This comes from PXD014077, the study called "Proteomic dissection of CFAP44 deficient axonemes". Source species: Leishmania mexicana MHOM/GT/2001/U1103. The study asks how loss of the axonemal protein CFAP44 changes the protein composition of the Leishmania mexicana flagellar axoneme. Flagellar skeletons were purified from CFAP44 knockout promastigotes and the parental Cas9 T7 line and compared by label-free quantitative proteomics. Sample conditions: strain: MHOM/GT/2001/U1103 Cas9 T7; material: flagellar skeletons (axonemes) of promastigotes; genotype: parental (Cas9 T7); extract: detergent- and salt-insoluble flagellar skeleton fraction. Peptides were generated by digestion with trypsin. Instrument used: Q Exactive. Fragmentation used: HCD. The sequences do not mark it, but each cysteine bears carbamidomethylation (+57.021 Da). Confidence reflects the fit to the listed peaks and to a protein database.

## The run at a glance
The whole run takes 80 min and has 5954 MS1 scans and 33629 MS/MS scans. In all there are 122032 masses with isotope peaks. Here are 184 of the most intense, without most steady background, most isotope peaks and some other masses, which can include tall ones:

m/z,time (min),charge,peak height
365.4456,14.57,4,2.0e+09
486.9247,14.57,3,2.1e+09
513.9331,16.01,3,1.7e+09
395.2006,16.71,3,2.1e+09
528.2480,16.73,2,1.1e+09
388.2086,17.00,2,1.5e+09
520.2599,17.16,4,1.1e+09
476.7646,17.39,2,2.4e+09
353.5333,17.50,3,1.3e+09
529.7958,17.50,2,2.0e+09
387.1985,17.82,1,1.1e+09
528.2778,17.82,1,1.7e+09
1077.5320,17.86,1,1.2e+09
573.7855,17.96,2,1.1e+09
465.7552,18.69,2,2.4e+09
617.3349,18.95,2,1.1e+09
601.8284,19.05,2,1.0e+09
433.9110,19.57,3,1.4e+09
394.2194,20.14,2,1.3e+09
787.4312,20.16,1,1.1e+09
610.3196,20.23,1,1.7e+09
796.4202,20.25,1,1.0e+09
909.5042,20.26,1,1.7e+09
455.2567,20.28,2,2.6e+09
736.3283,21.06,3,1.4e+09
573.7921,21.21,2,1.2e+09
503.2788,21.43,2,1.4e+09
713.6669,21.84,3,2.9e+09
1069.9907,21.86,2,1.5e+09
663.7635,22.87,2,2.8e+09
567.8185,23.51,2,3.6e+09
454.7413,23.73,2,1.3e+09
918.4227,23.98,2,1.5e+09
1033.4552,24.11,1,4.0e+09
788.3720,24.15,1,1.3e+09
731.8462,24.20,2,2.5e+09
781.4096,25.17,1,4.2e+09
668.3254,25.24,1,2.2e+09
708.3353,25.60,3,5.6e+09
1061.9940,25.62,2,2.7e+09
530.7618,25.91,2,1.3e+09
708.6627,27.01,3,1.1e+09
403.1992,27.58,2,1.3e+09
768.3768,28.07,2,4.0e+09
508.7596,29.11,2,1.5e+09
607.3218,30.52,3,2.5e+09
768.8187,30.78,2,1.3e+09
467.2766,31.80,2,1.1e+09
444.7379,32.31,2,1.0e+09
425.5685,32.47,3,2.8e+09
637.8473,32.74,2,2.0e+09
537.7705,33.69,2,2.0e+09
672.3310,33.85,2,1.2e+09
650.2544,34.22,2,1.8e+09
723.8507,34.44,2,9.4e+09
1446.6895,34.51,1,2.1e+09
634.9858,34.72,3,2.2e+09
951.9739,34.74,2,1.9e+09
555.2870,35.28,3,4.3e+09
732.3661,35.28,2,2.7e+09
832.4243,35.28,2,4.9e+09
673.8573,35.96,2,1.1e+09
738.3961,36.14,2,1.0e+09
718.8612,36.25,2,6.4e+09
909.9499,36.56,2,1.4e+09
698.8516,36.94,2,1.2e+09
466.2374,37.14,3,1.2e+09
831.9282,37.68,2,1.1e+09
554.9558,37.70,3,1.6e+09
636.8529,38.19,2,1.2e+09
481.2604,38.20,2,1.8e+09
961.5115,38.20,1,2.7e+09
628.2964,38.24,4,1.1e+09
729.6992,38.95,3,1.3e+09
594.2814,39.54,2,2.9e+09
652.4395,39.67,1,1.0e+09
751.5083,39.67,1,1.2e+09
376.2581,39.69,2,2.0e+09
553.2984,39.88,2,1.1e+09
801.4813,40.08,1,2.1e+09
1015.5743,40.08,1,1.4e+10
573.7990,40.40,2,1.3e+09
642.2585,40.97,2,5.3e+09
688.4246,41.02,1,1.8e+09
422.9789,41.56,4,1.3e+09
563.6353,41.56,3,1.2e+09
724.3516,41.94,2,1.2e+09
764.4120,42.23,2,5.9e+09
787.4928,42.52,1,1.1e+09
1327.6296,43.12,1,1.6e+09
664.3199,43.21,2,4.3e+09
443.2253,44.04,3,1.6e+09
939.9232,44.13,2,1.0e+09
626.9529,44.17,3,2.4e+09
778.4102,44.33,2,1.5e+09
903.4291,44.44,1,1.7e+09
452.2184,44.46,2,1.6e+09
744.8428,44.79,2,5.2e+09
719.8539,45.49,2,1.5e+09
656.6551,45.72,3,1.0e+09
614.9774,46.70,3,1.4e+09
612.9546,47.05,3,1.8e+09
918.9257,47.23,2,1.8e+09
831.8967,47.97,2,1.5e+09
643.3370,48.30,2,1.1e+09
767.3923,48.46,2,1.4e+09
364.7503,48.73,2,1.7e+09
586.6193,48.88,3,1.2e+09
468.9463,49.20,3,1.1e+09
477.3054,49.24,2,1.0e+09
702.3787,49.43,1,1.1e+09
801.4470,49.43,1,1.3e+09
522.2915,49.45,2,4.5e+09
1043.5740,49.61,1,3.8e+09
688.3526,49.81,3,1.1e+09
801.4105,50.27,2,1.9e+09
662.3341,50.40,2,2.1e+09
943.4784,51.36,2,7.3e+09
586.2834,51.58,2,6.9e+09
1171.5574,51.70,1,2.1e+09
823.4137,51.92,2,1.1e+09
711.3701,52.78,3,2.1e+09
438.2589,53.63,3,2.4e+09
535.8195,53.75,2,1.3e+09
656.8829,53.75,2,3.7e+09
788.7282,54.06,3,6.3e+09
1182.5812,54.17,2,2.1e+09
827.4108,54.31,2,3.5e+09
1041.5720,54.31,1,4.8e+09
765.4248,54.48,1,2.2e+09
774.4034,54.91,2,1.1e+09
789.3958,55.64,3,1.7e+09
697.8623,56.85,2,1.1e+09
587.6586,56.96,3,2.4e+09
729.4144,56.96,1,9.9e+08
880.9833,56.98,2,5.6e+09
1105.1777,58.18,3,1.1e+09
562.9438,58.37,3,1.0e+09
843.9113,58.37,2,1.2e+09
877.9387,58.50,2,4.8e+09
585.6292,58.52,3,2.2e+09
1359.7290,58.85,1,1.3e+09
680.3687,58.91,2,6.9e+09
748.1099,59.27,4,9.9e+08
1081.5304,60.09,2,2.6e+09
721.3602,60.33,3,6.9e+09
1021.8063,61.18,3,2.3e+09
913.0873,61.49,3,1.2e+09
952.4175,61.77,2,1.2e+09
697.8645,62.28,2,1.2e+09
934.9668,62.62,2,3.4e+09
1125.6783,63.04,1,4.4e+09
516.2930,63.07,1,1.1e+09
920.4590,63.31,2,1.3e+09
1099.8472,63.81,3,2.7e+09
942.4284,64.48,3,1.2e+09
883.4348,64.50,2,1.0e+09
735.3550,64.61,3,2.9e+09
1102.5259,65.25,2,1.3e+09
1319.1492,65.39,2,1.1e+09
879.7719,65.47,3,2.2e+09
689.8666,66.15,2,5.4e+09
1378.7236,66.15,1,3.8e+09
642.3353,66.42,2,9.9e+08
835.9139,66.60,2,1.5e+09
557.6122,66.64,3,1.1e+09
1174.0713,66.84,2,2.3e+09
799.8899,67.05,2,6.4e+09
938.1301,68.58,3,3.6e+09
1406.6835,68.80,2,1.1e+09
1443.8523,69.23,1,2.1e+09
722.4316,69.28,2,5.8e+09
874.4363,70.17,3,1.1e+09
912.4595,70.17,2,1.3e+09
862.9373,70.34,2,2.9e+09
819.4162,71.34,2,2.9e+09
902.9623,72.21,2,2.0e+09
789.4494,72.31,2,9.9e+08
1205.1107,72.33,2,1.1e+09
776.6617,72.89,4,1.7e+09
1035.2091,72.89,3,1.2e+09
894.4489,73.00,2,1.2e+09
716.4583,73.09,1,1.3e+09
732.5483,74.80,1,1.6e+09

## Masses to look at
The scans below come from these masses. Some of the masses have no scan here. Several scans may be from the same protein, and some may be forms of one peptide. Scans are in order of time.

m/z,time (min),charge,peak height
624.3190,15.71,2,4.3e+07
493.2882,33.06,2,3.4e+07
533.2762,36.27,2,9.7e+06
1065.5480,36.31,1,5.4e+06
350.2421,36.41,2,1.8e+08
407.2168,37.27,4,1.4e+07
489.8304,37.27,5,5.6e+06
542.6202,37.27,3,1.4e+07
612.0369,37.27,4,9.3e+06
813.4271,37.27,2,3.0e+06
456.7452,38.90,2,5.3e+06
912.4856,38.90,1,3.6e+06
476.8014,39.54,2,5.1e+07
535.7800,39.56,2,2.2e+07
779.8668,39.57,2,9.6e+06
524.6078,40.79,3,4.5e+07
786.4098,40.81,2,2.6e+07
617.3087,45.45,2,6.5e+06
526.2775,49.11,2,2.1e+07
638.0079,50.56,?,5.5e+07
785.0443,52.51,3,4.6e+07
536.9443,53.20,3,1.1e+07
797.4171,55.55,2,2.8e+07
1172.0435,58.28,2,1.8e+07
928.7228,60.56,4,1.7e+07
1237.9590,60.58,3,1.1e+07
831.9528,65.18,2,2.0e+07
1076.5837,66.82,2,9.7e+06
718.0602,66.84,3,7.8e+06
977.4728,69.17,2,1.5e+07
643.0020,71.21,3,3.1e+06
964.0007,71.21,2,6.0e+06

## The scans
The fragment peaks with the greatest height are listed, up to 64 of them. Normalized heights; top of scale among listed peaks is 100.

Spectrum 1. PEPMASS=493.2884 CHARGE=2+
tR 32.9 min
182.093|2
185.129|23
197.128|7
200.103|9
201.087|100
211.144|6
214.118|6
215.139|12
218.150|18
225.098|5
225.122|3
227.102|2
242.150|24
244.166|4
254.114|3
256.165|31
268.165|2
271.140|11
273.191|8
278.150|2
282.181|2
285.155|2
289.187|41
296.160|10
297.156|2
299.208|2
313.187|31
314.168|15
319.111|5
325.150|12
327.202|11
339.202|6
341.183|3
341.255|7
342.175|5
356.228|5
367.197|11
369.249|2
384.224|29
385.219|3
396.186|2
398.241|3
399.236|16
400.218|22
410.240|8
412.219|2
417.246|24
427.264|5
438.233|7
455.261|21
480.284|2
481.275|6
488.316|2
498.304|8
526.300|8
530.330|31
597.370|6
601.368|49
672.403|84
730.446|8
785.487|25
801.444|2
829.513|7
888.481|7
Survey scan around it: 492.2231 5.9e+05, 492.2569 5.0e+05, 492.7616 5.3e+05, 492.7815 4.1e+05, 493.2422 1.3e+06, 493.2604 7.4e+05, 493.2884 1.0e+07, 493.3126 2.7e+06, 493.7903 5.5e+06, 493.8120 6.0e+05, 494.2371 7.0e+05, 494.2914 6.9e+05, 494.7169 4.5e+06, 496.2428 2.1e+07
Possible sequences:
#1 AEIAALQAAK - high
Marked peaks:
* 201.087 = b2+
* 672.403 = y7+
* 601.368 = y6+
* 289.187 = y3+
* 530.330 = y5+
* 256.165 = int(IAA)
* 313.187 = int(ALQ)
* 384.224 = int(AALQ)
* 785.487 = y8+
* 242.150 = int(LQ)
* 417.246 = y4+
* 185.129 = int(IA)
* 400.218 = y4-NH3+
* 218.150 = y2+
* 399.236 = y4-H2O+
* 314.168 = b3+
* 271.140 = int(QAA)
* 367.197 = b4-H2O+
* 296.160 = b3-H2O+
* 200.103 = int(QA)
* 438.233 = b5-H2O+
* 369.249 = int(IAAL)
Further peaks fit a co-eluting peptide: RVLEVLTR (2+), giving y4+ 488.316, b4+ 498.304, b5+ 597.370, y6+ 730.446, y7+ 829.513

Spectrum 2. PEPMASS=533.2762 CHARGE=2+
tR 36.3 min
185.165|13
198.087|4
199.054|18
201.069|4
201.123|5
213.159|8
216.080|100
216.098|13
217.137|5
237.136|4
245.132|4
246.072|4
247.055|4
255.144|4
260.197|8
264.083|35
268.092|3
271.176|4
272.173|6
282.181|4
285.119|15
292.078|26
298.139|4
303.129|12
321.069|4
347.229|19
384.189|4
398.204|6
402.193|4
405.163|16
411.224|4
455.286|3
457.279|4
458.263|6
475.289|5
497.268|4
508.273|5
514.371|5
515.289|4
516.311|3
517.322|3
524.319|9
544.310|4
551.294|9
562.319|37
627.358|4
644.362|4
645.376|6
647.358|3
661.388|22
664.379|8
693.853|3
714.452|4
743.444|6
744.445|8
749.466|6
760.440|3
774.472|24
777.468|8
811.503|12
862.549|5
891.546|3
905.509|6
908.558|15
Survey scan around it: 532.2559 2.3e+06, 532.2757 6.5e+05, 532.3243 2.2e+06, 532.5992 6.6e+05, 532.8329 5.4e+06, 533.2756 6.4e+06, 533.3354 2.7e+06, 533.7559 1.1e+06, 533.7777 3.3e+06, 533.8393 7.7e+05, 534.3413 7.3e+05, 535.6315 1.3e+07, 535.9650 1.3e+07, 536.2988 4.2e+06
Possible sequences:
#1 CMLVSQSLK - high
Marked peaks:
* 562.319 = y5+
* 264.083 = a2+
* 292.078 = b2+
* 774.472 = y7+
* 661.388 = y6+
* 347.229 = y3+
* 405.163 = b3+
* 285.119 = int(SQS-H2O)
* 303.129 = int(SQS)
* 260.197 = y2+
* 458.263 = y4-NH3+
* 905.509 = y8+
* 475.289 = y4+
* 644.362 = y6-NH3+
* 457.279 = y4-H2O+
* 544.310 = y5-H2O+
Further peaks fit a co-eluting peptide: RPPAELIIR (2+), giving y4+ 514.371, b5+ 551.294, b6+ 664.379, y6+ 714.452, y7+ 811.503, y8+ 908.558

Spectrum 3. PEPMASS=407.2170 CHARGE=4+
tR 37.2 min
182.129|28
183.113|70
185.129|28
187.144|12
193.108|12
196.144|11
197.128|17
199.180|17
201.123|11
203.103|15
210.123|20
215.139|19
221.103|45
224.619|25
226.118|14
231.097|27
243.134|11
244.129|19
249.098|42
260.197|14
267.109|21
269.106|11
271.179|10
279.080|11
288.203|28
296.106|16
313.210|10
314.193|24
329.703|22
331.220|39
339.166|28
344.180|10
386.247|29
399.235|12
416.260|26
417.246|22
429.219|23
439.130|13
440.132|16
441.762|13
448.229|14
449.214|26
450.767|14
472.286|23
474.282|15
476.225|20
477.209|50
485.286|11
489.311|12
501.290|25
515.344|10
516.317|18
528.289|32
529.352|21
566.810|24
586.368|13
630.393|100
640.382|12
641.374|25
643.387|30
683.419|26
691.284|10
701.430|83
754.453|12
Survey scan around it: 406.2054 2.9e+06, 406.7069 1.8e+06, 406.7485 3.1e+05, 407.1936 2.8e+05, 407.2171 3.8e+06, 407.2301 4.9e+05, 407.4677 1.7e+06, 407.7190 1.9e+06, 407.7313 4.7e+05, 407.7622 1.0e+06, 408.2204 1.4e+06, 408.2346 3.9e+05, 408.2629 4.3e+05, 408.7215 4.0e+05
Possible sequences:
#1 QVEHMTELLVDRR - high
Marked peaks:
* 477.209 = b4-NH3+
* 331.220 = y2+
* 528.289 = y4-NH3+
* 386.247 = y6++
* 339.166 = b3-H2O+
* 641.374 = y5-NH3+
* 501.290 = y8++
* 566.810 = y9++
* 314.193 = y2-NH3+
* 429.219 = y3-NH3+
* 329.703 = y5++
* 210.123 = b2-H2O+
* 476.225 = b4-H2O+
* 450.767 = y7++
* 441.762 = y7-H2O++
* 754.453 = y6-NH3+
* 640.382 = y5-H2O+
* 313.210 = y2-H2O+
* 344.180 = int(TEL)

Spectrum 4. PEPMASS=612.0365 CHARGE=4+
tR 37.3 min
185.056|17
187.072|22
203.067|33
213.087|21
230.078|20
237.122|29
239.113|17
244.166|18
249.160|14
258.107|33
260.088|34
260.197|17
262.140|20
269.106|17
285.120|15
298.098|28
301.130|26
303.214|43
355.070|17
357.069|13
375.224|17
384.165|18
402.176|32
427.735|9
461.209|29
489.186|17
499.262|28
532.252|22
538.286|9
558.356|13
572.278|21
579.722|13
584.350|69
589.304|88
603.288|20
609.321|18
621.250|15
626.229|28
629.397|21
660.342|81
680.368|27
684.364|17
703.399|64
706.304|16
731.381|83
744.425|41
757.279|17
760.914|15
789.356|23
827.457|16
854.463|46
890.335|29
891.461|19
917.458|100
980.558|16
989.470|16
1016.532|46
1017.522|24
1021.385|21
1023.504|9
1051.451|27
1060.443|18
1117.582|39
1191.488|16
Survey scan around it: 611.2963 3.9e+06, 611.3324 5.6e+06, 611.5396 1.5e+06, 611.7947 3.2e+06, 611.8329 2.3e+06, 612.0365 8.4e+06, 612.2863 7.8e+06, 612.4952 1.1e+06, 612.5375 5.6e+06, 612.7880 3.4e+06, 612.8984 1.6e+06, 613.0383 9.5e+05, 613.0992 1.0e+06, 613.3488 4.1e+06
Possible sequences:
#1 AVTYHCAAADMHTVWAAGNDRK - high
Marked peaks:
* 917.458 = y8+
* 589.304 = y5+
* 731.381 = y7+
* 660.342 = y6+
* 1016.532 = y9+
* 303.214 = y2+
* 1117.582 = y10+
* 258.107 = int(AAD)
* 402.176 = b7++
* 572.278 = b5+
* 244.166 = a3+
* 1060.443 = b10+
* 706.304 = b13-H2O++
* 1191.488 = b11+

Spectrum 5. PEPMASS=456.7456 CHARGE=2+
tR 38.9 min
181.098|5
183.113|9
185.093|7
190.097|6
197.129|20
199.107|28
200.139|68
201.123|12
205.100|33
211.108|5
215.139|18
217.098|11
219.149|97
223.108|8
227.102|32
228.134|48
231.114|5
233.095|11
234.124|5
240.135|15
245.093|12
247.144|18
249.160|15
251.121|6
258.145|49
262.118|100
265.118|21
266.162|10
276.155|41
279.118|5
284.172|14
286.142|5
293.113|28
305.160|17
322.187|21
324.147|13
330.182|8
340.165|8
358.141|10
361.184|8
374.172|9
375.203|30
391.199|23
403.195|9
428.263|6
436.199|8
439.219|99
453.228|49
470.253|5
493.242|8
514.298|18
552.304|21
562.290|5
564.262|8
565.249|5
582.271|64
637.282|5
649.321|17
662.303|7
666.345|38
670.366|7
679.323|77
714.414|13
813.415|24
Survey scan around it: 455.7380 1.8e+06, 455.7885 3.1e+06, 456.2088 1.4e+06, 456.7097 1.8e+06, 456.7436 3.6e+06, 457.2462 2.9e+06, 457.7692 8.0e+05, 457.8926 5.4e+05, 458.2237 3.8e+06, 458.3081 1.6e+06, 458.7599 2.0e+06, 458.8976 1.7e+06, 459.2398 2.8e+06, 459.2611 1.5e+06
Possible sequences:
#1 VFNIYEK - high
Marked peaks:
* 439.219 = y3+
* 219.149 = a2+
* 258.145 = y2-H2O+
* 276.155 = y2+
* 666.345 = y5+
* 375.203 = int(FNI)
* 813.415 = y6+
* 391.199 = int(NIY)
* 552.304 = y4+
* 247.144 = b2+
* 649.321 = y5-NH3+
* 361.184 = b3+

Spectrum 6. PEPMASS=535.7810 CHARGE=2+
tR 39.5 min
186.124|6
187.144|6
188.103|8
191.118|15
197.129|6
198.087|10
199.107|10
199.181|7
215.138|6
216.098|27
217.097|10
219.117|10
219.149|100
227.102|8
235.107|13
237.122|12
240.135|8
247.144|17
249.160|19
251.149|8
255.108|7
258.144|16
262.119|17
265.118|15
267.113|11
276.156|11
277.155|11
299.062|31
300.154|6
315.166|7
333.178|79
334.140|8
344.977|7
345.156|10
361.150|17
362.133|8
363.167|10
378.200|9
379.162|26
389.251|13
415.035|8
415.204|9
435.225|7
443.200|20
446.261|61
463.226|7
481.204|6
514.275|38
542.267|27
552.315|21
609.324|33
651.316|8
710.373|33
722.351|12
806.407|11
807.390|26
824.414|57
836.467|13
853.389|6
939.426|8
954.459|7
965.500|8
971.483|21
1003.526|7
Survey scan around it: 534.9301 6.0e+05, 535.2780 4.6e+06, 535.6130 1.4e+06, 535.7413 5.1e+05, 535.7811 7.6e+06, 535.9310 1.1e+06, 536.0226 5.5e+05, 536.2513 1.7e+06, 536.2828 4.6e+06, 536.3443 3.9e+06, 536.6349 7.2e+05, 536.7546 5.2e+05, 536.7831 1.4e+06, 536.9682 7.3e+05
Possible sequences:
#1 VFNTYLGEK - high
Marked peaks:
* 219.149 = a2+
* 333.178 = y3+
* 446.261 = y4+
* 824.414 = y7+
* 609.324 = y5+
* 710.373 = y6+
* 216.098 = int(NT)
* 379.162 = int(NTY)
* 807.390 = y7-NH3+
* 971.483 = y8+
* 249.160 = int(YL-CO)
* 247.144 = b2+
* 361.150 = int(NTY-H2O)
* 262.119 = int(FN)
* 258.144 = y2-H2O+
* 265.118 = int(TY)
* 237.122 = int(TY-CO)
* 806.407 = y7-H2O+
* 276.156 = y2+
* 277.155 = int(YL)
* 363.167 = int(FNT)
* 198.087 = int(NT-H2O)
* 345.156 = int(FNT-H2O)
* 378.200 = int(TYL)
* 188.103 = int(NT-CO)
* 954.459 = y8-NH3+
* 435.225 = int(TYLG)
* 315.166 = y3-H2O+
* 300.154 = int(LGE)

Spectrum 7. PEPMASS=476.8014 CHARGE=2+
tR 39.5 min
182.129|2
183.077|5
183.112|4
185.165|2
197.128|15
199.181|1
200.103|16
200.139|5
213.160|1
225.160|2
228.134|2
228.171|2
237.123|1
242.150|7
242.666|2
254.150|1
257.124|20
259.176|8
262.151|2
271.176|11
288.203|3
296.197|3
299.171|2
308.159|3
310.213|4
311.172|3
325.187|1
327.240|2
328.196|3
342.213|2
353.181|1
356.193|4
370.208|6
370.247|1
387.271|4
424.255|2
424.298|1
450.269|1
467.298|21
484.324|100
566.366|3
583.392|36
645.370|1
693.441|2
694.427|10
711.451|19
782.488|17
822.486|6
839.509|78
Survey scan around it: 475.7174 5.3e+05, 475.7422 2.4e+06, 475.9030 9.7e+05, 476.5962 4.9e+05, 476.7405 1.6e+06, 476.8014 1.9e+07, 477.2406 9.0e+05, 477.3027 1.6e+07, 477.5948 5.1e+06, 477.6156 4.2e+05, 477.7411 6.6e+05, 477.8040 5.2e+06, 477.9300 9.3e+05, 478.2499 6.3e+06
Possible sequences:
#1 IGAQVPVIR - high
Marked peaks:
* 484.324 = y4+
* 839.509 = y8+
* 583.392 = y5+
* 467.298 = y4-NH3+
* 257.124 = int(GAQ)
* 711.451 = y6+
* 782.488 = y7+
* 200.103 = int(AQ)
* 197.128 = int(VP)
* 271.176 = y2-NH3+
* 694.427 = y6-NH3+
* 242.150 = b3+
* 822.486 = y8-NH3+
* 370.208 = b4+
* 200.139 = int(QV-CO)
* 310.213 = int(PVI)
* 356.193 = int(GAQV)
* 387.271 = y3+
* 288.203 = y2+
* 566.366 = y5-NH3+
* 296.197 = int(VPV)
* 242.666 = y4++
* 228.134 = int(QV)
* 424.255 = int(QVPV)
* 342.213 = a4+
* 185.165 = int(VI-CO)
* 299.171 = int(AQV)
* 353.181 = b4-NH3+
* 213.160 = int(VI)
* 370.247 = y3-NH3+
* 325.187 = int(QVP)

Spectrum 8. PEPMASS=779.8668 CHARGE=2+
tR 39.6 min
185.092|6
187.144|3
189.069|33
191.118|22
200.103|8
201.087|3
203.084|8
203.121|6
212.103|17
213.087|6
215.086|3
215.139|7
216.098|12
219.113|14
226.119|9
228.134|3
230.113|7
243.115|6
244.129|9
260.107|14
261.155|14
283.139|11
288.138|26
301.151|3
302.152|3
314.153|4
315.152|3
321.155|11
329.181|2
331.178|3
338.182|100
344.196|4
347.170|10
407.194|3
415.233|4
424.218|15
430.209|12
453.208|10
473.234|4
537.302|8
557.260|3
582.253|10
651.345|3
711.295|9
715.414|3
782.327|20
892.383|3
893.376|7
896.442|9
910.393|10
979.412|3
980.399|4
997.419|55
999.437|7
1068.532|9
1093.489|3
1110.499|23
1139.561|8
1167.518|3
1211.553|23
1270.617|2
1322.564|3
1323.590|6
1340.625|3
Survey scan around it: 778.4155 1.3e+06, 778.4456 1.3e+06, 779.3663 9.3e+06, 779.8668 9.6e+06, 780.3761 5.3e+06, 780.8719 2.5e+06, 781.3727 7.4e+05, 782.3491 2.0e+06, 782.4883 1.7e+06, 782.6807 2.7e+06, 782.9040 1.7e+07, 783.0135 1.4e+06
Possible sequences:
#1 FAQTLSQAEEDYR via the M+1 peak - high
Marked peaks:
* 338.182 = y2+
* 997.419 = y8+
* 1110.499 = y9+
* 1211.553 = y10+
* 191.118 = a2+
* 782.327 = y6+
* 212.103 = int(QT-H2O)
* 219.113 = b2+
* 430.209 = b4-H2O+
* 216.098 = int(SQ)
* 321.155 = y2-NH3+
* 283.139 = int(AQT-H2O)
* 453.208 = y3+
* 347.170 = b3+
* 910.393 = y7+
* 582.253 = y4+
* 711.295 = y5+
* 200.103 = int(AQ)
* 230.113 = int(QT)
* 215.139 = int(TL)
* 893.376 = y7-NH3+
* 980.399 = y8-NH3+
* 187.144 = int(TL-CO)
* 301.151 = int(AQT)
* 201.087 = int(AE)
* 892.383 = y7-H2O+
* 979.412 = y8-H2O+
* 1093.489 = y9-NH3+
* 329.181 = int(LSQ)

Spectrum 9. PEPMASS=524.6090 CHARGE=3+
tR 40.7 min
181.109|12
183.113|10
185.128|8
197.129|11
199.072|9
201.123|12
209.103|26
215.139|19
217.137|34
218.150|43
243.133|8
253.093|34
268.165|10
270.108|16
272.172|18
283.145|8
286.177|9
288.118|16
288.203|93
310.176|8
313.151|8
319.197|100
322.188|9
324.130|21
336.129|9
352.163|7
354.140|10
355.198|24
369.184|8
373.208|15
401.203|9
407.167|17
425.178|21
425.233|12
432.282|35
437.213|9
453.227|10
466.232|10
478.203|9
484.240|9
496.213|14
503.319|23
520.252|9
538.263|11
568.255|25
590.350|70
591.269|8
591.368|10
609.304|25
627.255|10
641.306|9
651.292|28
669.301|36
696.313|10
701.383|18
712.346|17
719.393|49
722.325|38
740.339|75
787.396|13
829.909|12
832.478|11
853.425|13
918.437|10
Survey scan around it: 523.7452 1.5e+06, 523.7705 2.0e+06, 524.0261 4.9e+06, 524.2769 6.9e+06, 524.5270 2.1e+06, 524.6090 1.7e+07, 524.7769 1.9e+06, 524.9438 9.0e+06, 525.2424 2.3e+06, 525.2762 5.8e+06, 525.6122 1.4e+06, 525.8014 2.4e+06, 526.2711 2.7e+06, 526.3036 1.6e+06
Possible sequences:
#1 MLAHDTALESAITAK - high
Marked peaks:
* 319.197 = y3+
* 740.339 = b7+
* 590.350 = y6+
* 719.393 = y7+
* 218.150 = y2+
* 722.325 = b7-H2O+
* 669.301 = b6+
* 432.282 = y4+
* 253.093 = int(HD)
* 217.137 = a2+
* 651.292 = b6-H2O+
* 209.103 = int(AH)
* 568.255 = b5+
* 503.319 = y5+
* 324.130 = int(AHD)
* 425.178 = int(AHDT)
* 215.139 = int(IT)
* 701.383 = y7-H2O+
* 712.346 = a7+
* 270.108 = int(DTA-H2O)
* 288.118 = int(DTA)
* 373.208 = int(SAIT)
* 853.425 = b8+
* 201.123 = y2-NH3+
* 181.109 = int(AH-CO)
* 425.233 = a4+
* 197.129 = int(IT-H2O)
* 832.478 = y8+
* 453.227 = b4+
* 354.140 = int(HDT)
* 268.165 = int(TAL-H2O)
* 286.177 = int(TAL)
* 401.203 = int(DTAL)
* 641.306 = a6+
* 437.213 = int(LAHD)
* 336.129 = int(HDT-H2O)
* 322.188 = int(LAH)
* 243.133 = int(LE)
* 185.128 = int(LA)

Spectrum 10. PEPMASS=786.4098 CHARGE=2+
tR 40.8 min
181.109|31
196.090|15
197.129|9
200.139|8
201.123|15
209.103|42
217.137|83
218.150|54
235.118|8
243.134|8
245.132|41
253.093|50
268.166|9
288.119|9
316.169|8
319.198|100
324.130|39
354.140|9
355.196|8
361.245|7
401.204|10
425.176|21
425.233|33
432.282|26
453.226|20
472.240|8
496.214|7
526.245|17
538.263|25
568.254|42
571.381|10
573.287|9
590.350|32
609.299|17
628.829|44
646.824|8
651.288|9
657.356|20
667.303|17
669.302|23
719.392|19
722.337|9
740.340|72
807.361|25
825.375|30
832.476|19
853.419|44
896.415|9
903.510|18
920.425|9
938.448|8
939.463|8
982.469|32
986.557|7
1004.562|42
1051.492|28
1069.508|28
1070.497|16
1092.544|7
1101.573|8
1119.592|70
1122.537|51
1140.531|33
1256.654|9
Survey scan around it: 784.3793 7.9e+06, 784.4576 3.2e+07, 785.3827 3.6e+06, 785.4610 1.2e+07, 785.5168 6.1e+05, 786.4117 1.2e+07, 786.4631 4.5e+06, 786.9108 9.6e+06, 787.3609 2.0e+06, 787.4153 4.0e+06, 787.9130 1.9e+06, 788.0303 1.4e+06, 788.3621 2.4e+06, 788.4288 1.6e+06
The same neutral mass as scan 9, at another charge and at about the same time. Shared peaks include scan 9's b7+, b8+, y2+, y3+, y4+, y6+, y7+ and y8+.
Possible sequences:
#1 MLAHDTALESAITAK - high
Marked peaks:
* 319.198 = y3+
* 217.137 = a2+
* 740.340 = b7+
* 1119.592 = y11+
* 218.150 = y2+
* 1122.537 = b11-H2O+
* 253.093 = int(HD)
* 853.419 = b8+
* 628.829 = y12++
* 568.254 = b5+
* 209.103 = int(AH)
* 1004.562 = y10+
* 245.132 = b2+
* 324.130 = int(AHD)
* 425.233 = a4+
* 1140.531 = b11+
* 982.469 = b9+
* 590.350 = y6+
* 181.109 = int(AH-CO)
* 1051.492 = b10-H2O+
* 1069.508 = b10+
* 432.282 = y4+
* 669.302 = b6+
* 425.176 = int(AHDT)
* 453.226 = b4+
* 832.476 = y8+
* 719.392 = y7+
* 903.510 = y9+
* 526.245 = b10-H2O++
* 201.123 = y2-NH3+
* 401.204 = int(DTAL)
* 354.140 = int(HDT)
* 651.288 = b6-H2O+
* 722.337 = b7-H2O+
* 288.119 = int(DTA)
* 1256.654 = y12+
* 200.139 = y2-H2O+
* 243.134 = int(LE)
* 316.169 = b3+
* 1101.573 = y11-H2O+
* 986.557 = y10-H2O+

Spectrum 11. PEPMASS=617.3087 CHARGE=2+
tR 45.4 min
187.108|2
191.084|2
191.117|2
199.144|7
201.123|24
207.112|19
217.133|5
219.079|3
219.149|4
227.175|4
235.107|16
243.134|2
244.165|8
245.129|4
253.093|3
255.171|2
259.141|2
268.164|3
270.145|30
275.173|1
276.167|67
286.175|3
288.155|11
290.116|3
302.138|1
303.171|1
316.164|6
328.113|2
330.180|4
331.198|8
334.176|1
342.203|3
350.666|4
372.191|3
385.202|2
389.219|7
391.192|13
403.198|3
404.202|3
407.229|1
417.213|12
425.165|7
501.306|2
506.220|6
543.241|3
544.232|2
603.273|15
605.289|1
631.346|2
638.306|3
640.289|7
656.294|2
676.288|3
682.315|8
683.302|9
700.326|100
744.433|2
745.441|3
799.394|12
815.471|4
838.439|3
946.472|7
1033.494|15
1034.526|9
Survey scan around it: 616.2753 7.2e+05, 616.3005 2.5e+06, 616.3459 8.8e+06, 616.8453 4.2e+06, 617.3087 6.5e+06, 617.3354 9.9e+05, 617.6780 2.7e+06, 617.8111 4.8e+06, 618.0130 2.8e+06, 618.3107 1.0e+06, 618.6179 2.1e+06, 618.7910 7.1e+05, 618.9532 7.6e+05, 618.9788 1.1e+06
Possible sequences:
#1 SLSFVPPDDTR - high
Marked peaks:
* 700.326 = y6+
* 276.167 = y2+
* 270.145 = b3-H2O+
* 201.123 = b2+
* 207.112 = int(SF-CO)
* 235.107 = int(SF)
* 1033.494 = y9+
* 603.273 = y5+
* 391.192 = y3+
* 417.213 = b4-H2O+
* 799.394 = y7+
* 288.155 = b3+
* 683.302 = y6-NH3+
* 682.315 = y6-H2O+
* 425.165 = int(PPDD)
* 316.164 = int(SFV-H2O)
* 506.220 = y4+
* 350.666 = y6++
* 631.346 = b6+
* 328.113 = int(PDD)
* 259.141 = y2-NH3+
* 302.138 = y5++
* 334.176 = int(SFV)

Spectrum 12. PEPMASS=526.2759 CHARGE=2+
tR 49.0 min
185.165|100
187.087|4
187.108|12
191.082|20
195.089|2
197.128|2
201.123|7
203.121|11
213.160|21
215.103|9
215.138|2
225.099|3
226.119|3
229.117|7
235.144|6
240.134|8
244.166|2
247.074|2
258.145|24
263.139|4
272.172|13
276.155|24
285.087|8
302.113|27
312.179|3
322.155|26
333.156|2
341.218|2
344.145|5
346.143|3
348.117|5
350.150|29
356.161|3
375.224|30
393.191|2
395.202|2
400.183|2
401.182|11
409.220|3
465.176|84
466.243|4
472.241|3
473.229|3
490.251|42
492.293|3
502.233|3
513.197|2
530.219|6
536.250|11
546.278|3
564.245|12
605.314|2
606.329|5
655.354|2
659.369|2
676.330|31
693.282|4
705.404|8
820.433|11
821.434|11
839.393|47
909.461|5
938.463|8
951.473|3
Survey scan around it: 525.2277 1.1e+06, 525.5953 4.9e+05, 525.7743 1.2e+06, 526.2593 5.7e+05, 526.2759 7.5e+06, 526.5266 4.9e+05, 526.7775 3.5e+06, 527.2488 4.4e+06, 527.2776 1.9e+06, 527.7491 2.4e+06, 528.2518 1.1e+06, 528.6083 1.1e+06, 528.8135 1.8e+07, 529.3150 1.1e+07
Possible sequences:
#1 LVYWDVEK - high
Marked peaks:
* 185.165 = a2+
* 465.176 = int(YWD)
* 839.393 = y6+
* 490.251 = y4+
* 676.330 = y5+
* 375.224 = y3+
* 350.150 = int(YW)
* 302.113 = int(WD)
* 322.155 = int(YW-CO)
* 258.145 = y2-H2O+
* 276.155 = y2+
* 213.160 = b2+
* 187.108 = int(DV-CO)
* 564.245 = int(VYWD)
* 401.182 = int(WDV)
* 215.103 = int(DV)
* 938.463 = y7+
* 229.117 = int(VE)
* 201.123 = int(VE-CO)
* 235.144 = int(VY-CO)
* 344.145 = int(DVE)
* 263.139 = int(VY)
* 473.229 = y4-NH3+
* 472.241 = y4-H2O+

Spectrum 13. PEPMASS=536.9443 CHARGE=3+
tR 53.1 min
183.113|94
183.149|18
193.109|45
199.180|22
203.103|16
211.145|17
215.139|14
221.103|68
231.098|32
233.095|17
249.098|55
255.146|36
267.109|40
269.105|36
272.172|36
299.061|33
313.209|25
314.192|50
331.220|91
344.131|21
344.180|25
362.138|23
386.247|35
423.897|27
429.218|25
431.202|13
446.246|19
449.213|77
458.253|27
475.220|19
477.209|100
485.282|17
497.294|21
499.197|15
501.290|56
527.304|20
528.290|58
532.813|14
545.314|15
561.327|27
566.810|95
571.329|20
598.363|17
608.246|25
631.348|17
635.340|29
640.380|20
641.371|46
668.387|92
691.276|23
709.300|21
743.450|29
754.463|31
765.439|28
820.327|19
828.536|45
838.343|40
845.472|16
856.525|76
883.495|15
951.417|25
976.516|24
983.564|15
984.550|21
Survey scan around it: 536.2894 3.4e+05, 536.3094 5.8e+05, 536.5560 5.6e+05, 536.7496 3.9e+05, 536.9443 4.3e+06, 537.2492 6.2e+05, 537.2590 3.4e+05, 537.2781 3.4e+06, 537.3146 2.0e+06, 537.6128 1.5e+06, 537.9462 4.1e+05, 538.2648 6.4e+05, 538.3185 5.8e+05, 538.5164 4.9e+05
Compared with scan 3, this peptide measures about 17.03 Da lighter. Recurring here: scan 3's y2+, y6++, y8++ and y9++.
Possible sequences:
#1 (pyro)-QVEHMTELLVDRR - high
Marked peaks:
* 477.209 = b4+
* 566.810 = y9++
* 183.113 = a2+
* 331.220 = y2+
* 449.213 = a4+
* 528.290 = y4-NH3+
* 501.290 = y8++
* 249.098 = int(EH-H2O)
* 314.192 = y2-NH3+
* 641.371 = y5-NH3+
* 838.343 = b7+
* 267.109 = int(EH)
* 269.105 = int(HM)
* 386.247 = y6++
* 231.098 = int(TE)
* 754.463 = y6-NH3+
* 635.340 = y10++
* 423.897 = y10+++
* 313.209 = y2-H2O+
* 951.417 = b8+
* 429.218 = y3-NH3+
* 344.180 = int(TEL)
* 608.246 = b5+
* 362.138 = int(MTE)
* 984.550 = y8-NH3+
* 709.300 = b6+
* 527.304 = y4-H2O+
* 475.220 = int(MTEL)
* 446.246 = y3+
* 820.327 = b7-H2O+
* 233.095 = int(MT)
* 203.103 = int(TE-CO)
* 545.314 = y4+
* 883.495 = y7-NH3+
* 499.197 = int(EHMT)
* 983.564 = y8-H2O+

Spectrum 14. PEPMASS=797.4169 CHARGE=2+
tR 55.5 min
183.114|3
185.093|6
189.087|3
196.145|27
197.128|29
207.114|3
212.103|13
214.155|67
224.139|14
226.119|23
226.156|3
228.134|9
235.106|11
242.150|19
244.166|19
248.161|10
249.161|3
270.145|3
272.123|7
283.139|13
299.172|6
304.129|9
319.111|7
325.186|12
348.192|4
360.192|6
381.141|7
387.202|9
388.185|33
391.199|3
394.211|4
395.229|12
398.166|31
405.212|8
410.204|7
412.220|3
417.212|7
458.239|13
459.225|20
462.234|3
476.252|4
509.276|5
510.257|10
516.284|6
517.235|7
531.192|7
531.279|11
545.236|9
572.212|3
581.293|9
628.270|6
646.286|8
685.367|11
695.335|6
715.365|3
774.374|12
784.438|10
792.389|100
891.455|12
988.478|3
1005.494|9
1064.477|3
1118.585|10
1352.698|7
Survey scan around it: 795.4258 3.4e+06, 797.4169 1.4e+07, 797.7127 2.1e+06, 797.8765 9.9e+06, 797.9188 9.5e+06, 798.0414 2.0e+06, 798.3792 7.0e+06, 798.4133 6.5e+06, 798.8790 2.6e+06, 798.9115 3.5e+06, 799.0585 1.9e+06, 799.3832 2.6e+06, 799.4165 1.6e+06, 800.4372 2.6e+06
Possible sequences:
#1 QIYALNVPNADFTK - high
Marked peaks:
* 792.389 = y7+
* 214.155 = a2+
* 388.185 = b3-NH3+
* 398.166 = int(PNAD)
* 197.128 = int(VP)
* 459.225 = b4-NH3+
* 242.150 = b2+
* 224.139 = b2-H2O+
* 212.103 = int(PN)
* 458.239 = b4-H2O+
* 283.139 = int(PNA)
* 891.455 = y8+
* 774.374 = y7-H2O+
* 395.229 = y3+
* 685.367 = b6-H2O+
* 235.106 = int(YA)
* 248.161 = y2+
* 784.438 = b7-H2O+
* 1118.585 = y10+
* 510.257 = y4+
* 581.293 = y5+
* 1005.494 = y9+
* 387.202 = b3-H2O+
* 545.236 = int(PNADF)
* 228.134 = int(LN)
* 405.212 = b3+
* 646.286 = int(PNADFT)
* 695.335 = y6+
* 299.172 = int(ALN)
* 348.192 = int(IYA)
* 476.252 = b4+
* 988.478 = y9-NH3+
* 462.234 = int(YALN)
* 207.114 = int(YA-CO)

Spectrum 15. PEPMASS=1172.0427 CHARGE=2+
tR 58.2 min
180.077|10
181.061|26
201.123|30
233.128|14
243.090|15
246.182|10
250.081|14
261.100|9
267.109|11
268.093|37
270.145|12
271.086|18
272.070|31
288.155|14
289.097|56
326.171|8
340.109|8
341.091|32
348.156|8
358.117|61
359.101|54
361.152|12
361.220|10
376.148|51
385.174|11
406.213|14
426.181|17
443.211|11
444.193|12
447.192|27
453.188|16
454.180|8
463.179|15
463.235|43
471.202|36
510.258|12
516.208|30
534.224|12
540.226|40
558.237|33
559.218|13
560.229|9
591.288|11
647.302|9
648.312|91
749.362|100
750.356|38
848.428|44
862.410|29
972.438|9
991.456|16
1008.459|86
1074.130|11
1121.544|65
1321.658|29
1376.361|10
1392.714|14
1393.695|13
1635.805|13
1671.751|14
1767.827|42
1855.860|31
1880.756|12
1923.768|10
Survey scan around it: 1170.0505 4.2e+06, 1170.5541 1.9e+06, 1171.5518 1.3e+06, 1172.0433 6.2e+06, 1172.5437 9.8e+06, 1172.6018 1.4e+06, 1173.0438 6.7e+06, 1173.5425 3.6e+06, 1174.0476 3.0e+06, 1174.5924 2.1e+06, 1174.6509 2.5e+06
Possible sequences:
#1 QCSISPYDASLLCVTGQGCVK - high
Marked peaks:
* 749.362 = y7+
* 648.312 = y6+
* 1008.459 = y9+
* 1121.544 = y10+
* 358.117 = b3-H2O+
* 289.097 = b2+
* 359.101 = b3-NH3+
* 376.148 = int(PYD)
* 848.428 = y8+
* 463.235 = y4+
* 1767.827 = y16+
* 471.202 = b4-H2O+
* 558.237 = b5-H2O+
* 272.070 = b2-NH3+
* 201.123 = int(SI)
* 1321.658 = y12+
* 271.086 = b2-H2O+
* 463.179 = int(SPYD)
* 288.155 = int(SIS)
* 406.213 = y3+
* 1392.714 = y13+
* 559.218 = b5-NH3+
* 361.152 = int(CSI)
* 270.145 = int(SIS-H2O)
* 591.288 = y5+
* 246.182 = y2+
* 261.100 = a2+
* 647.302 = int(PYDASL)
* 348.156 = int(SPY)

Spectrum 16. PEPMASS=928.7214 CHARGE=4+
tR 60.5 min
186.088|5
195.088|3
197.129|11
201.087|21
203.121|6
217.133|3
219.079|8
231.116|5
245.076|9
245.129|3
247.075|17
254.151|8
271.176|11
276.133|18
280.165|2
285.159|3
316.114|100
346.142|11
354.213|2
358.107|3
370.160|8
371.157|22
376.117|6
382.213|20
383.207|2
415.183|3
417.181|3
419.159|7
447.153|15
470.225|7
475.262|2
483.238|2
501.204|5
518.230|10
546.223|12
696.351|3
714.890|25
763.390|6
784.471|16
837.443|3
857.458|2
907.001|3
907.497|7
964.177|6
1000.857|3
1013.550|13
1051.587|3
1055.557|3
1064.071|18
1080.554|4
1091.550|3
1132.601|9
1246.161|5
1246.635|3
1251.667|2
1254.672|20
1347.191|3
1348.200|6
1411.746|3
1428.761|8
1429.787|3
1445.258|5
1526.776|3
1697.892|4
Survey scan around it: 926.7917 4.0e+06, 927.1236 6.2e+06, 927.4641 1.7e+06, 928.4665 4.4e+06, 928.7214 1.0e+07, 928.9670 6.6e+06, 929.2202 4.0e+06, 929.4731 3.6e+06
Possible sequences:
#1 AEDMVFQPVGQPFHTGGVVAVDTCVQRPLVATAGR via the M+2 peak - fairly high
Marked peaks:
* 316.114 = b3+
* 714.890 = y13++
* 201.087 = b2+
* 1254.672 = y24++
* 1064.071 = y21++
* 276.133 = int(FQ)
* 247.075 = int(DM)
* 784.471 = y8+
* 447.153 = b4+
* 1013.550 = y20++
* 546.223 = b5+
* 346.142 = int(DMV)
* 197.129 = int(PV)
* 518.230 = a5+
* 245.076 = int(ED)
* 1132.601 = y22++
* 219.079 = int(DM-CO)
* 1428.761 = y13+
* 254.151 = int(PVG)
* 419.159 = a4+
* 907.497 = y17++ isotope
* 203.121 = int(MV-CO)
* 763.390 = y14-H2O++
* 376.117 = int(EDM)
* 1246.161 = y24-NH3++
* 1445.258 = y28++
* 186.088 = int(GQ)
* 231.116 = int(MV)
* 1697.892 = y32++
* 217.133 = int(PF-CO)
* 1347.191 = y26++
* 907.001 = y17++
* 1526.776 = y14-NH3+
* 1055.557 = y30+++
* 245.129 = int(PF)
* 1411.746 = y13-NH3+
* 1051.587 = y10-NH3+
* 358.107 = int(EDM-H2O)
* 475.262 = y5+
* 483.238 = int(PFHT)
* 857.458 = y16++

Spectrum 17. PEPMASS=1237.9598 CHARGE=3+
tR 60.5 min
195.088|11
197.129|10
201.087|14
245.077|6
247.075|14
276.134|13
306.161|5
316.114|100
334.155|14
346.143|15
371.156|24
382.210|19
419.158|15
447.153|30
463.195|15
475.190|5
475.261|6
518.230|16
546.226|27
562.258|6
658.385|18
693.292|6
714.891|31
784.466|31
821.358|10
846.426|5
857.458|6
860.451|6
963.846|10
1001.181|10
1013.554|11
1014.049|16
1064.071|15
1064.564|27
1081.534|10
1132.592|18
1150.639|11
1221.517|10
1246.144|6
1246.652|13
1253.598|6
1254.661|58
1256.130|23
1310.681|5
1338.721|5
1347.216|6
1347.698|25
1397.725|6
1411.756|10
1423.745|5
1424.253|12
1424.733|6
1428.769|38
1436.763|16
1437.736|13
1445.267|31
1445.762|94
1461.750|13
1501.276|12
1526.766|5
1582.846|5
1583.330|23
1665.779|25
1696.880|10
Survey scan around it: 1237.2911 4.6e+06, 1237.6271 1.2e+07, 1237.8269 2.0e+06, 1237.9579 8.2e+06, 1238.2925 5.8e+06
Possible sequences:
#1 AEDMVFQPVGQPFHTGGVVAVDTCVQRPLVATAGR via the M+2 peak - low
#2 AEDMVFQPVGQ(deam)PFHTGGVVAVDTCVQRPLVATAGR via the M+1 peak - very low
Deamidation and a 13C precursor both add about 1 Da.
Marked peaks for the leading candidate:
* 316.114 = b3+
* 1445.762 = y28++ isotope
* 1254.661 = y24++
* 1428.769 = y13+
* 1445.267 = y28++
* 714.891 = y13++
* 784.466 = y8+
* 447.153 = b4+
* 546.226 = b5+
* 1064.564 = y21++ isotope
* 382.210 = int(QPVG)
* 1132.592 = y22++
* 1014.049 = y20++ isotope
* 518.230 = a5+
* 1436.763 = y28-NH3++
* 346.143 = int(DMV)
* 1064.071 = y21++
* 419.158 = a4+
* 247.075 = int(DM)
* 201.087 = b2+
* 1246.652 = y24-NH3++ isotope
* 276.134 = int(FQ)
* 1013.554 = y20++
* 1696.880 = y16-NH3+
* 197.129 = int(PV)
* 1411.756 = y13-NH3+
* 821.358 = b7+
* 857.458 = y16++
* 693.292 = b6+
* 1347.216 = y26++
* 475.261 = y5+
* 1246.144 = y24-NH3++
* 245.077 = int(ED)
* 1526.766 = y14-NH3+
* 1310.681 = y12-NH3+
* 1582.846 = y30++

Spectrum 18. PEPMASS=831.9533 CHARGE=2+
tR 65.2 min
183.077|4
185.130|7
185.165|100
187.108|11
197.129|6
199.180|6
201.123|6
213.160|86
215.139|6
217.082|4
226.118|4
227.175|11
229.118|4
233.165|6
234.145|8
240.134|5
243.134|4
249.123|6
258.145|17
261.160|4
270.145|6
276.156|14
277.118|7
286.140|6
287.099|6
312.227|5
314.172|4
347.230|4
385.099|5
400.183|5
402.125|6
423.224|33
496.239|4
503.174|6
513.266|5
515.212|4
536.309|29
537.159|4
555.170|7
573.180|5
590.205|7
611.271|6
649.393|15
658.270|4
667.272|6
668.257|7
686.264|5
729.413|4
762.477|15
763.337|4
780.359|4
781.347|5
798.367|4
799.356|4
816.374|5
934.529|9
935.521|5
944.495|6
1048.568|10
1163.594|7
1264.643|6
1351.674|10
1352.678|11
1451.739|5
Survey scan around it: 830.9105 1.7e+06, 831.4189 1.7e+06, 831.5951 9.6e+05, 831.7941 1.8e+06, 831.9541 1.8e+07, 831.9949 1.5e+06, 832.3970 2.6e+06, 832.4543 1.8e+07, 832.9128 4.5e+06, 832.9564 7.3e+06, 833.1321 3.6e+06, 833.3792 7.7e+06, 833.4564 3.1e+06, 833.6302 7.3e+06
Possible sequences:
#1 LVVSTDNGDLLLFEK - high
Marked peaks:
* 185.165 = a2+
* 213.160 = b2+
* 423.224 = y3+
* 536.309 = y4+
* 258.145 = y2-H2O+
* 762.477 = y6+
* 649.393 = y5+
* 276.156 = y2+
* 1352.678 = y12+ isotope
* 187.108 = int(VS)
* 227.175 = int(LL)
* 1351.674 = y12+
* 1048.568 = y9+
* 934.529 = y8+
* 1163.594 = y10+
* 277.118 = int(FE)
* 286.140 = int(GDL)
* 287.099 = int(DNG)
* 233.165 = int(LF-CO)
* 249.123 = int(FE-CO)
* 1264.643 = y11+
* 201.123 = int(DL-CO)
* 199.180 = int(LL-CO)
* 402.125 = int(DNGD)
* 400.183 = int(NGDL)
* 312.227 = b3+
* 261.160 = int(LF)
* 229.118 = int(DL)
* 217.082 = int(TD)

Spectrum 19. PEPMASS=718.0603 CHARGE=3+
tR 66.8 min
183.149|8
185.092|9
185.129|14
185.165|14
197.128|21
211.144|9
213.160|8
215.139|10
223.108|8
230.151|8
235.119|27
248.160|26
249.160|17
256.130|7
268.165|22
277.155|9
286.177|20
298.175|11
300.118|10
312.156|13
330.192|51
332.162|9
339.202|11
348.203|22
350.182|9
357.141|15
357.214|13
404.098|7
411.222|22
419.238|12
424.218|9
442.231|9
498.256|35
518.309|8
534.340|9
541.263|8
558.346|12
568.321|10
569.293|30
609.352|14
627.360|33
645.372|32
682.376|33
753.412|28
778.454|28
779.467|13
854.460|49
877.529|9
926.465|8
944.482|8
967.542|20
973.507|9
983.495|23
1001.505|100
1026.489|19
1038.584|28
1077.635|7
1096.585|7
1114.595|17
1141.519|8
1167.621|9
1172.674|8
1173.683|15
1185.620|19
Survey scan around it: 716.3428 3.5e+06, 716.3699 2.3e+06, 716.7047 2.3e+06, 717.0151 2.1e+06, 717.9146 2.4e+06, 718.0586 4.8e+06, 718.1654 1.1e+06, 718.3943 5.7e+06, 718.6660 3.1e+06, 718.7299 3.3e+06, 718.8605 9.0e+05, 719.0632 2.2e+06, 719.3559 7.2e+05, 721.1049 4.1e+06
Possible sequences:
#1 HPLPLSPSDGIAITALASYTK - high
Marked peaks:
* 1001.505 = b10+
* 330.192 = b3-H2O+
* 854.460 = y8+
* 498.256 = y4+
* 627.360 = b6-H2O+
* 682.376 = y6+
* 645.372 = b6+
* 569.293 = y5+
* 753.412 = y7+
* 1038.584 = y10+
* 235.119 = b2+
* 248.160 = y2+
* 983.495 = b10-H2O+
* 268.165 = int(AIT-H2O)
* 411.222 = y3+
* 348.203 = b3+
* 197.128 = int(IT-H2O)
* 286.177 = int(AIT)
* 967.542 = y9+
* 1185.620 = b12+
* 1114.595 = b11+
* 357.141 = int(PSDG)
* 185.129 = int(IA)
* 357.214 = int(AITA)
* 558.346 = b5+
* 298.175 = int(PLS)
* 300.118 = int(PSD)
* 215.139 = int(IT)
* 973.507 = a10+
* 211.144 = int(PL)
* 1167.621 = b12-H2O+
* 185.092 = int(SP)
* 183.149 = int(PL-CO)
* 230.151 = y2-H2O+
* 926.465 = b9-H2O+
* 541.263 = int(PSDGIA)
* 944.482 = b9+
* 1096.585 = b11-H2O+
Further peaks fit a co-eluting peptide: LVALHPTLAASPAYLTATSIVPLHAVNK (4+), giving b2+ 213.160, b5+ 534.340, y5+ 568.321, y7+ 778.454, y8+ 877.529, y10+ 1077.635

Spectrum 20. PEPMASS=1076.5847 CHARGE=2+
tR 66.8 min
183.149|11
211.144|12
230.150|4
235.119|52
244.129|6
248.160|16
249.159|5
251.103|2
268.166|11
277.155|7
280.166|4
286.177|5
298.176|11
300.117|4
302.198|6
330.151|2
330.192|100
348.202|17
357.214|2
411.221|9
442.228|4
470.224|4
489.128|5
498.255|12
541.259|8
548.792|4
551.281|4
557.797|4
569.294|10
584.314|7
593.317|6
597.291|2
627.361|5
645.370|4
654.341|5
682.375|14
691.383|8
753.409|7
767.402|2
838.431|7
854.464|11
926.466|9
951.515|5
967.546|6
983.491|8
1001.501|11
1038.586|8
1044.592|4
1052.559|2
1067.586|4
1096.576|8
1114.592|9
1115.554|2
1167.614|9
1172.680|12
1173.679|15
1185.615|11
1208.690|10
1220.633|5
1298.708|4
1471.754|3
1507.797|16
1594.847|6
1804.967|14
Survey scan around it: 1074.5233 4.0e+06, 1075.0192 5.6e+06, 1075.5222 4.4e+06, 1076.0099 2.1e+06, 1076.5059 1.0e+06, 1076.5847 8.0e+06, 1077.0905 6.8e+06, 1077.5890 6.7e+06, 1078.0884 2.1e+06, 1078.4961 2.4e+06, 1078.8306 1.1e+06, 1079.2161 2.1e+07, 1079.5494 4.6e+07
The same neutral mass as scan 19, at another charge and at about the same time. The peaks in common include scan 19's y3+, y4+, y5+, y6+, y7+, y8+, y9+ and y10+.
Possible sequences:
#1 HPLPLSPSDGIAITALASYTK - high
Marked peaks:
* 330.192 = b3-H2O+
* 235.119 = b2+
* 348.202 = b3+
* 1507.797 = y15+
* 248.160 = y2+
* 682.375 = y6+
* 1804.967 = y18+
* 211.144 = int(PL)
* 498.255 = y4+
* 183.149 = int(PL-CO)
* 854.464 = y8+
* 1001.501 = b10+
* 268.166 = int(AIT-H2O)
* 298.176 = int(PLS)
* 1185.615 = b12+
* 569.294 = y5+
* 1208.690 = y12+
* 411.221 = y3+
* 1167.614 = b12-H2O+
* 926.466 = b9-H2O+
* 1114.592 = b11+
* 1096.576 = b11-H2O+
* 983.491 = b10-H2O+
* 541.259 = int(PSDGIA)
* 691.383 = b14-H2O++
* 1038.586 = y10+
* 753.409 = y7+
* 584.314 = b12-H2O++
* 593.317 = b12++
* 967.546 = y9+
* 1594.847 = y16+
* 627.361 = b6-H2O+
* 286.177 = int(AIT)
* 1067.586 = p-H2O++
* 1298.708 = b13+
* 557.797 = b11++
* 230.150 = y2-H2O+
* 470.224 = int(PSDGI)
* 645.370 = b6+
* 548.792 = b11-H2O++
* 280.166 = int(PLS-H2O)
* 551.281 = y5-H2O+
* 300.117 = int(PSD)
* 357.214 = int(AITA)
* 251.103 = int(SY)
* 597.291 = int(PLSPSD)

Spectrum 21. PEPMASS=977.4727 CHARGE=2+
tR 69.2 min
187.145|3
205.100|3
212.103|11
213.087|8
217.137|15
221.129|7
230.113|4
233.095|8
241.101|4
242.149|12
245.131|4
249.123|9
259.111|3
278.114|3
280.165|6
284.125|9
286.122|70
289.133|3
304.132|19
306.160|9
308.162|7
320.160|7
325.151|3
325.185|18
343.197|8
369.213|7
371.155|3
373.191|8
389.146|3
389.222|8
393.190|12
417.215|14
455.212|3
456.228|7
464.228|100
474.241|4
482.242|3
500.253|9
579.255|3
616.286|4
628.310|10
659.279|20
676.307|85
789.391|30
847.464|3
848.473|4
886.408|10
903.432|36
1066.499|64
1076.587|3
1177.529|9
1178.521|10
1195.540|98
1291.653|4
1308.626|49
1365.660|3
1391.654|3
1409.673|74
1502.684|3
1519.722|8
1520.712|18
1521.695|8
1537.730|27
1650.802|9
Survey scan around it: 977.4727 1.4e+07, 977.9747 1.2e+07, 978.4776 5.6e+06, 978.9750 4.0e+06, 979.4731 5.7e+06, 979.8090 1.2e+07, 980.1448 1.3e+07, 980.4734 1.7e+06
Possible sequences:
#1 ATMLQTIEYNLPDASMR - high
Marked peaks:
* 464.228 = y4+
* 1195.540 = y10+
* 676.307 = y6+
* 1409.673 = y12+
* 286.122 = b3-H2O+
* 1066.499 = y9+
* 1308.626 = y11+
* 903.432 = y8+
* 789.391 = y7+
* 1537.730 = y13+
* 659.279 = y6-NH3+
* 304.132 = b3+
* 325.185 = int(NLP)
* 1520.712 = y13-NH3+
* 217.137 = int(ML-CO)
* 417.215 = b4+
* 242.149 = int(LQ)
* 393.190 = y3+
* 212.103 = int(QT-H2O)
* 628.310 = b6-H2O+
* 1178.521 = y10-NH3+
* 886.408 = y8-NH3+
* 1650.802 = y14+
* 1177.529 = y10-H2O+
* 306.160 = y2+
* 284.125 = int(PDA)
* 213.087 = int(PD)
* 1519.722 = y13-H2O+
* 343.197 = int(LQT)
* 373.191 = int(MLQ)
* 389.222 = a4+
* 233.095 = int(TM)
* 245.131 = int(ML)
* 474.241 = int(TMLQ)
* 230.113 = int(QT)
* 579.255 = y5+
* 371.155 = int(PDAS)
* 1391.654 = y12-H2O+
* 205.100 = int(TM-CO)
* 289.133 = y2-NH3+
* 278.114 = int(YN)

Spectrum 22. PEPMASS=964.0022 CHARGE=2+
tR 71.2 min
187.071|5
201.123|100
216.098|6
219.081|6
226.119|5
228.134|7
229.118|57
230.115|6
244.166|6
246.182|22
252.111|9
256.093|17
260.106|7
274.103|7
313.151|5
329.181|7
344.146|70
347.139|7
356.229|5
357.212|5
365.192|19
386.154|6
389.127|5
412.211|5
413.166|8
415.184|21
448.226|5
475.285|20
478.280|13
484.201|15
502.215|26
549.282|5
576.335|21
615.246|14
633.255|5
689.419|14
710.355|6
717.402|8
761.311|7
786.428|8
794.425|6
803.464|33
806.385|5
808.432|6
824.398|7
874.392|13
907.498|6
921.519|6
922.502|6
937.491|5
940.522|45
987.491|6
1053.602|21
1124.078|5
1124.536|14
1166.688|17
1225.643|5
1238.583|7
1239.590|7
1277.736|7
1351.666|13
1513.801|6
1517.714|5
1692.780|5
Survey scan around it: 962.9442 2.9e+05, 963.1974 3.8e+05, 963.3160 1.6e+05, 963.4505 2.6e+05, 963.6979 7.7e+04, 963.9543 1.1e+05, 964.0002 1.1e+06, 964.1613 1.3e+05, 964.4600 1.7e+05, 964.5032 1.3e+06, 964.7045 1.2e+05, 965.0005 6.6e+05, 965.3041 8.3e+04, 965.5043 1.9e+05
Possible sequences:
#1 DLDASMQLLHNLTTQVK - high
Marked peaks:
* 201.123 = a2+
* 344.146 = b3+
* 229.118 = b2+
* 940.522 = y8+
* 803.464 = y7+
* 502.215 = b5+
* 246.182 = y2+
* 576.335 = y5+
* 415.184 = b4+
* 1053.602 = y9+
* 475.285 = y4+
* 365.192 = int(LHN)
* 256.093 = int(DAS-H2O)
* 1166.688 = y10+
* 484.201 = b5-H2O+
* 689.419 = y6+
* 615.246 = b6-H2O+
* 1124.536 = b10+
* 874.392 = b8+
* 1351.666 = b12+
* 478.280 = int(LLHN)
* 252.111 = int(HN)
* 786.428 = y7-NH3+
* 260.106 = int(MQ)
* 274.103 = int(DAS)
* 329.181 = int(NLT)
* 761.311 = b7+
* 1239.590 = b11+ isotope
* 1277.736 = y11-NH3+
* 1238.583 = b11+
* 228.134 = int(NL)
* 347.139 = int(SMQ)
* 230.115 = int(TQ)
* 922.502 = y8-H2O+
* 219.081 = int(SM)
* 987.491 = b9+
* 187.071 = int(DA)
* 633.255 = b6+
* 357.212 = y3-NH3+
* 356.229 = y3-H2O+

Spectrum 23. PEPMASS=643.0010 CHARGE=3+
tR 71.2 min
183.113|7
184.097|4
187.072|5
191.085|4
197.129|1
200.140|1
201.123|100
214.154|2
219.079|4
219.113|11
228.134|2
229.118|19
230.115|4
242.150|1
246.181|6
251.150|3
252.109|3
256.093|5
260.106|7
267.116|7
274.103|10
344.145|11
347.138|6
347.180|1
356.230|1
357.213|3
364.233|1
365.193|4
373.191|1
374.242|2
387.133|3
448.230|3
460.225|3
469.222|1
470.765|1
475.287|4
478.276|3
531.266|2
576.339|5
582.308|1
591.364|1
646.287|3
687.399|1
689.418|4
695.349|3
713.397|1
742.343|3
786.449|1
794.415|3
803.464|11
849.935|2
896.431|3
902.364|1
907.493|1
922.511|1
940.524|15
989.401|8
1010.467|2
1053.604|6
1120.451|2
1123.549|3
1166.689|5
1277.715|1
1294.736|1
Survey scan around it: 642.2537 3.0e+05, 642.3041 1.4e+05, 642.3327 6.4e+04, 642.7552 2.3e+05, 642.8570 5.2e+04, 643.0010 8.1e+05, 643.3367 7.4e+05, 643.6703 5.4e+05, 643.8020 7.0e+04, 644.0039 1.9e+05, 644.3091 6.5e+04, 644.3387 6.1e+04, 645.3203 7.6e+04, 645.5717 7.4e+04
The same neutral mass as scan 22, at another charge and at about the same time. Shared peaks include that scan's y2+, y4+, y5+, y6+, y7+, y8+, y9+ and y10+.
Possible sequences:
#1 DLDASMQLLHNLTTQVK - high
Marked peaks:
* 201.123 = a2+
* 229.118 = b2+
* 940.524 = y8+
* 344.145 = b3+
* 803.464 = y7+
* 274.103 = int(DAS)
* 260.106 = int(MQ)
* 1053.604 = y9+
* 246.181 = y2+
* 347.138 = int(SMQ)
* 576.339 = y5+
* 256.093 = int(DAS-H2O)
* 1166.689 = y10+
* 187.072 = int(DA)
* 191.085 = int(SM-CO)
* 230.115 = int(TQ)
* 475.287 = y4+
* 219.079 = int(SM)
* 365.193 = int(LHN)
* 689.418 = y6+
* 357.213 = y3-NH3+
* 478.276 = int(LLHN)
* 251.150 = int(LH)
* 252.109 = int(HN)
* 460.225 = int(SMQL)
* 228.134 = int(NL)
* 374.242 = y3+
* 214.154 = int(QL-CO)
* 242.150 = int(QL)
* 373.191 = int(MQL)
* 713.397 = y12++
* 470.765 = y8++
* 364.233 = int(LLH)
* 922.511 = y8-H2O+
* 200.140 = int(NL-CO)
* 1277.715 = y11-NH3+
* 1294.736 = y11+
* 356.230 = y3-H2O+

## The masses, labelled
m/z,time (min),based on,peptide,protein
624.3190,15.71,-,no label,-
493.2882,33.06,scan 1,AEIAALQAAK,Uncharacterized protein (E9AQW8)
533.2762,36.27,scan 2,CMLVSQSLK,Uncharacterized protein (E9AQW8)
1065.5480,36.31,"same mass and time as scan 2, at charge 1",CMLVSQSLK,Uncharacterized protein (E9AQW8)
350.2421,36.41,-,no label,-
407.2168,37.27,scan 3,QVEHMTELLVDRR,Uncharacterized protein (E9AQW8)
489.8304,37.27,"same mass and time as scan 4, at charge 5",AVTYHCAAADMHTVWAAGNDRK,Uncharacterized protein (E9AQW8)
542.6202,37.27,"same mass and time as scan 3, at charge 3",QVEHMTELLVDRR,Uncharacterized protein (E9AQW8)
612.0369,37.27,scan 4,AVTYHCAAADMHTVWAAGNDRK,Uncharacterized protein (E9AQW8)
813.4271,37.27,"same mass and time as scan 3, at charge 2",QVEHMTELLVDRR,Uncharacterized protein (E9AQW8)
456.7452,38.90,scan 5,VFNIYEK,Uncharacterized protein (E9AQW8)
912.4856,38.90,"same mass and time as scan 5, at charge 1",VFNIYEK,Uncharacterized protein (E9AQW8)
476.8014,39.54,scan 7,IGAQVPVIR,Uncharacterized protein (E9AQW8)
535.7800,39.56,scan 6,VFNTYLGEK,Uncharacterized protein (E9AQW8)
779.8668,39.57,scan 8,FAQTLSQAEEDYR via the M+1 peak,Uncharacterized protein (E9AQW8)
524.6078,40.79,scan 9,MLAHDTALESAITAK,Uncharacterized protein (E9AQW8)
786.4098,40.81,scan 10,MLAHDTALESAITAK,Uncharacterized protein (E9AQW8)
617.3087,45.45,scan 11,SLSFVPPDDTR,Uncharacterized protein (E9AQW8)
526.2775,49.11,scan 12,LVYWDVEK,Uncharacterized protein (E9AQW8)
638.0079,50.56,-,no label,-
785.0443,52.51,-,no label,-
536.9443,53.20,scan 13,(pyro)-QVEHMTELLVDRR,Uncharacterized protein (E9AQW8)
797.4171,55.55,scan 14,QIYALNVPNADFTK,Uncharacterized protein (E9AQW8)
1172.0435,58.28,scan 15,QCSISPYDASLLCVTGQGCVK,Uncharacterized protein (E9AQW8)
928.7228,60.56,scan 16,AEDMVFQPVGQPFHTGGVVAVDTCVQRPLVATAGR via the M+2 peak,Uncharacterized protein (E9AQW8)
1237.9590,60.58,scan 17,AEDMVFQPVGQPFHTGGVVAVDTCVQRPLVATAGR via the M+2 peak (uncertain),Uncharacterized protein (E9AQW8)
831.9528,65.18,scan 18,LVVSTDNGDLLLFEK,Uncharacterized protein (E9AQW8)
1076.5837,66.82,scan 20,HPLPLSPSDGIAITALASYTK,Uncharacterized protein (E9AQW8)
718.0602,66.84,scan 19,HPLPLSPSDGIAITALASYTK,Uncharacterized protein (E9AQW8)
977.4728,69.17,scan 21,ATMLQTIEYNLPDASMR,Uncharacterized protein (E9AQW8)
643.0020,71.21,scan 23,DLDASMQLLHNLTTQVK,Uncharacterized protein (E9AQW8)
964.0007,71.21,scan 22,DLDASMQLLHNLTTQVK,Uncharacterized protein (E9AQW8)

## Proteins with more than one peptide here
- Scans 1, 2, 3, 4, 5, 6, 7, 8, 9, 10, 11, 12, 13, 14, 15, 16, 17, 18, 19, 20, 21, 22 and 23: 18 peptides of Uncharacterized protein (LMXM_16_1550, E9AQW8). These scans cover residues 137-144, 147-161, 168-188, 224-238, 243-263, 312-320, 341-389, 435-441, 497-507, 535-556, 563-588, 601-609, 694-723, 760-769 and 787-799 of its 1235 residues.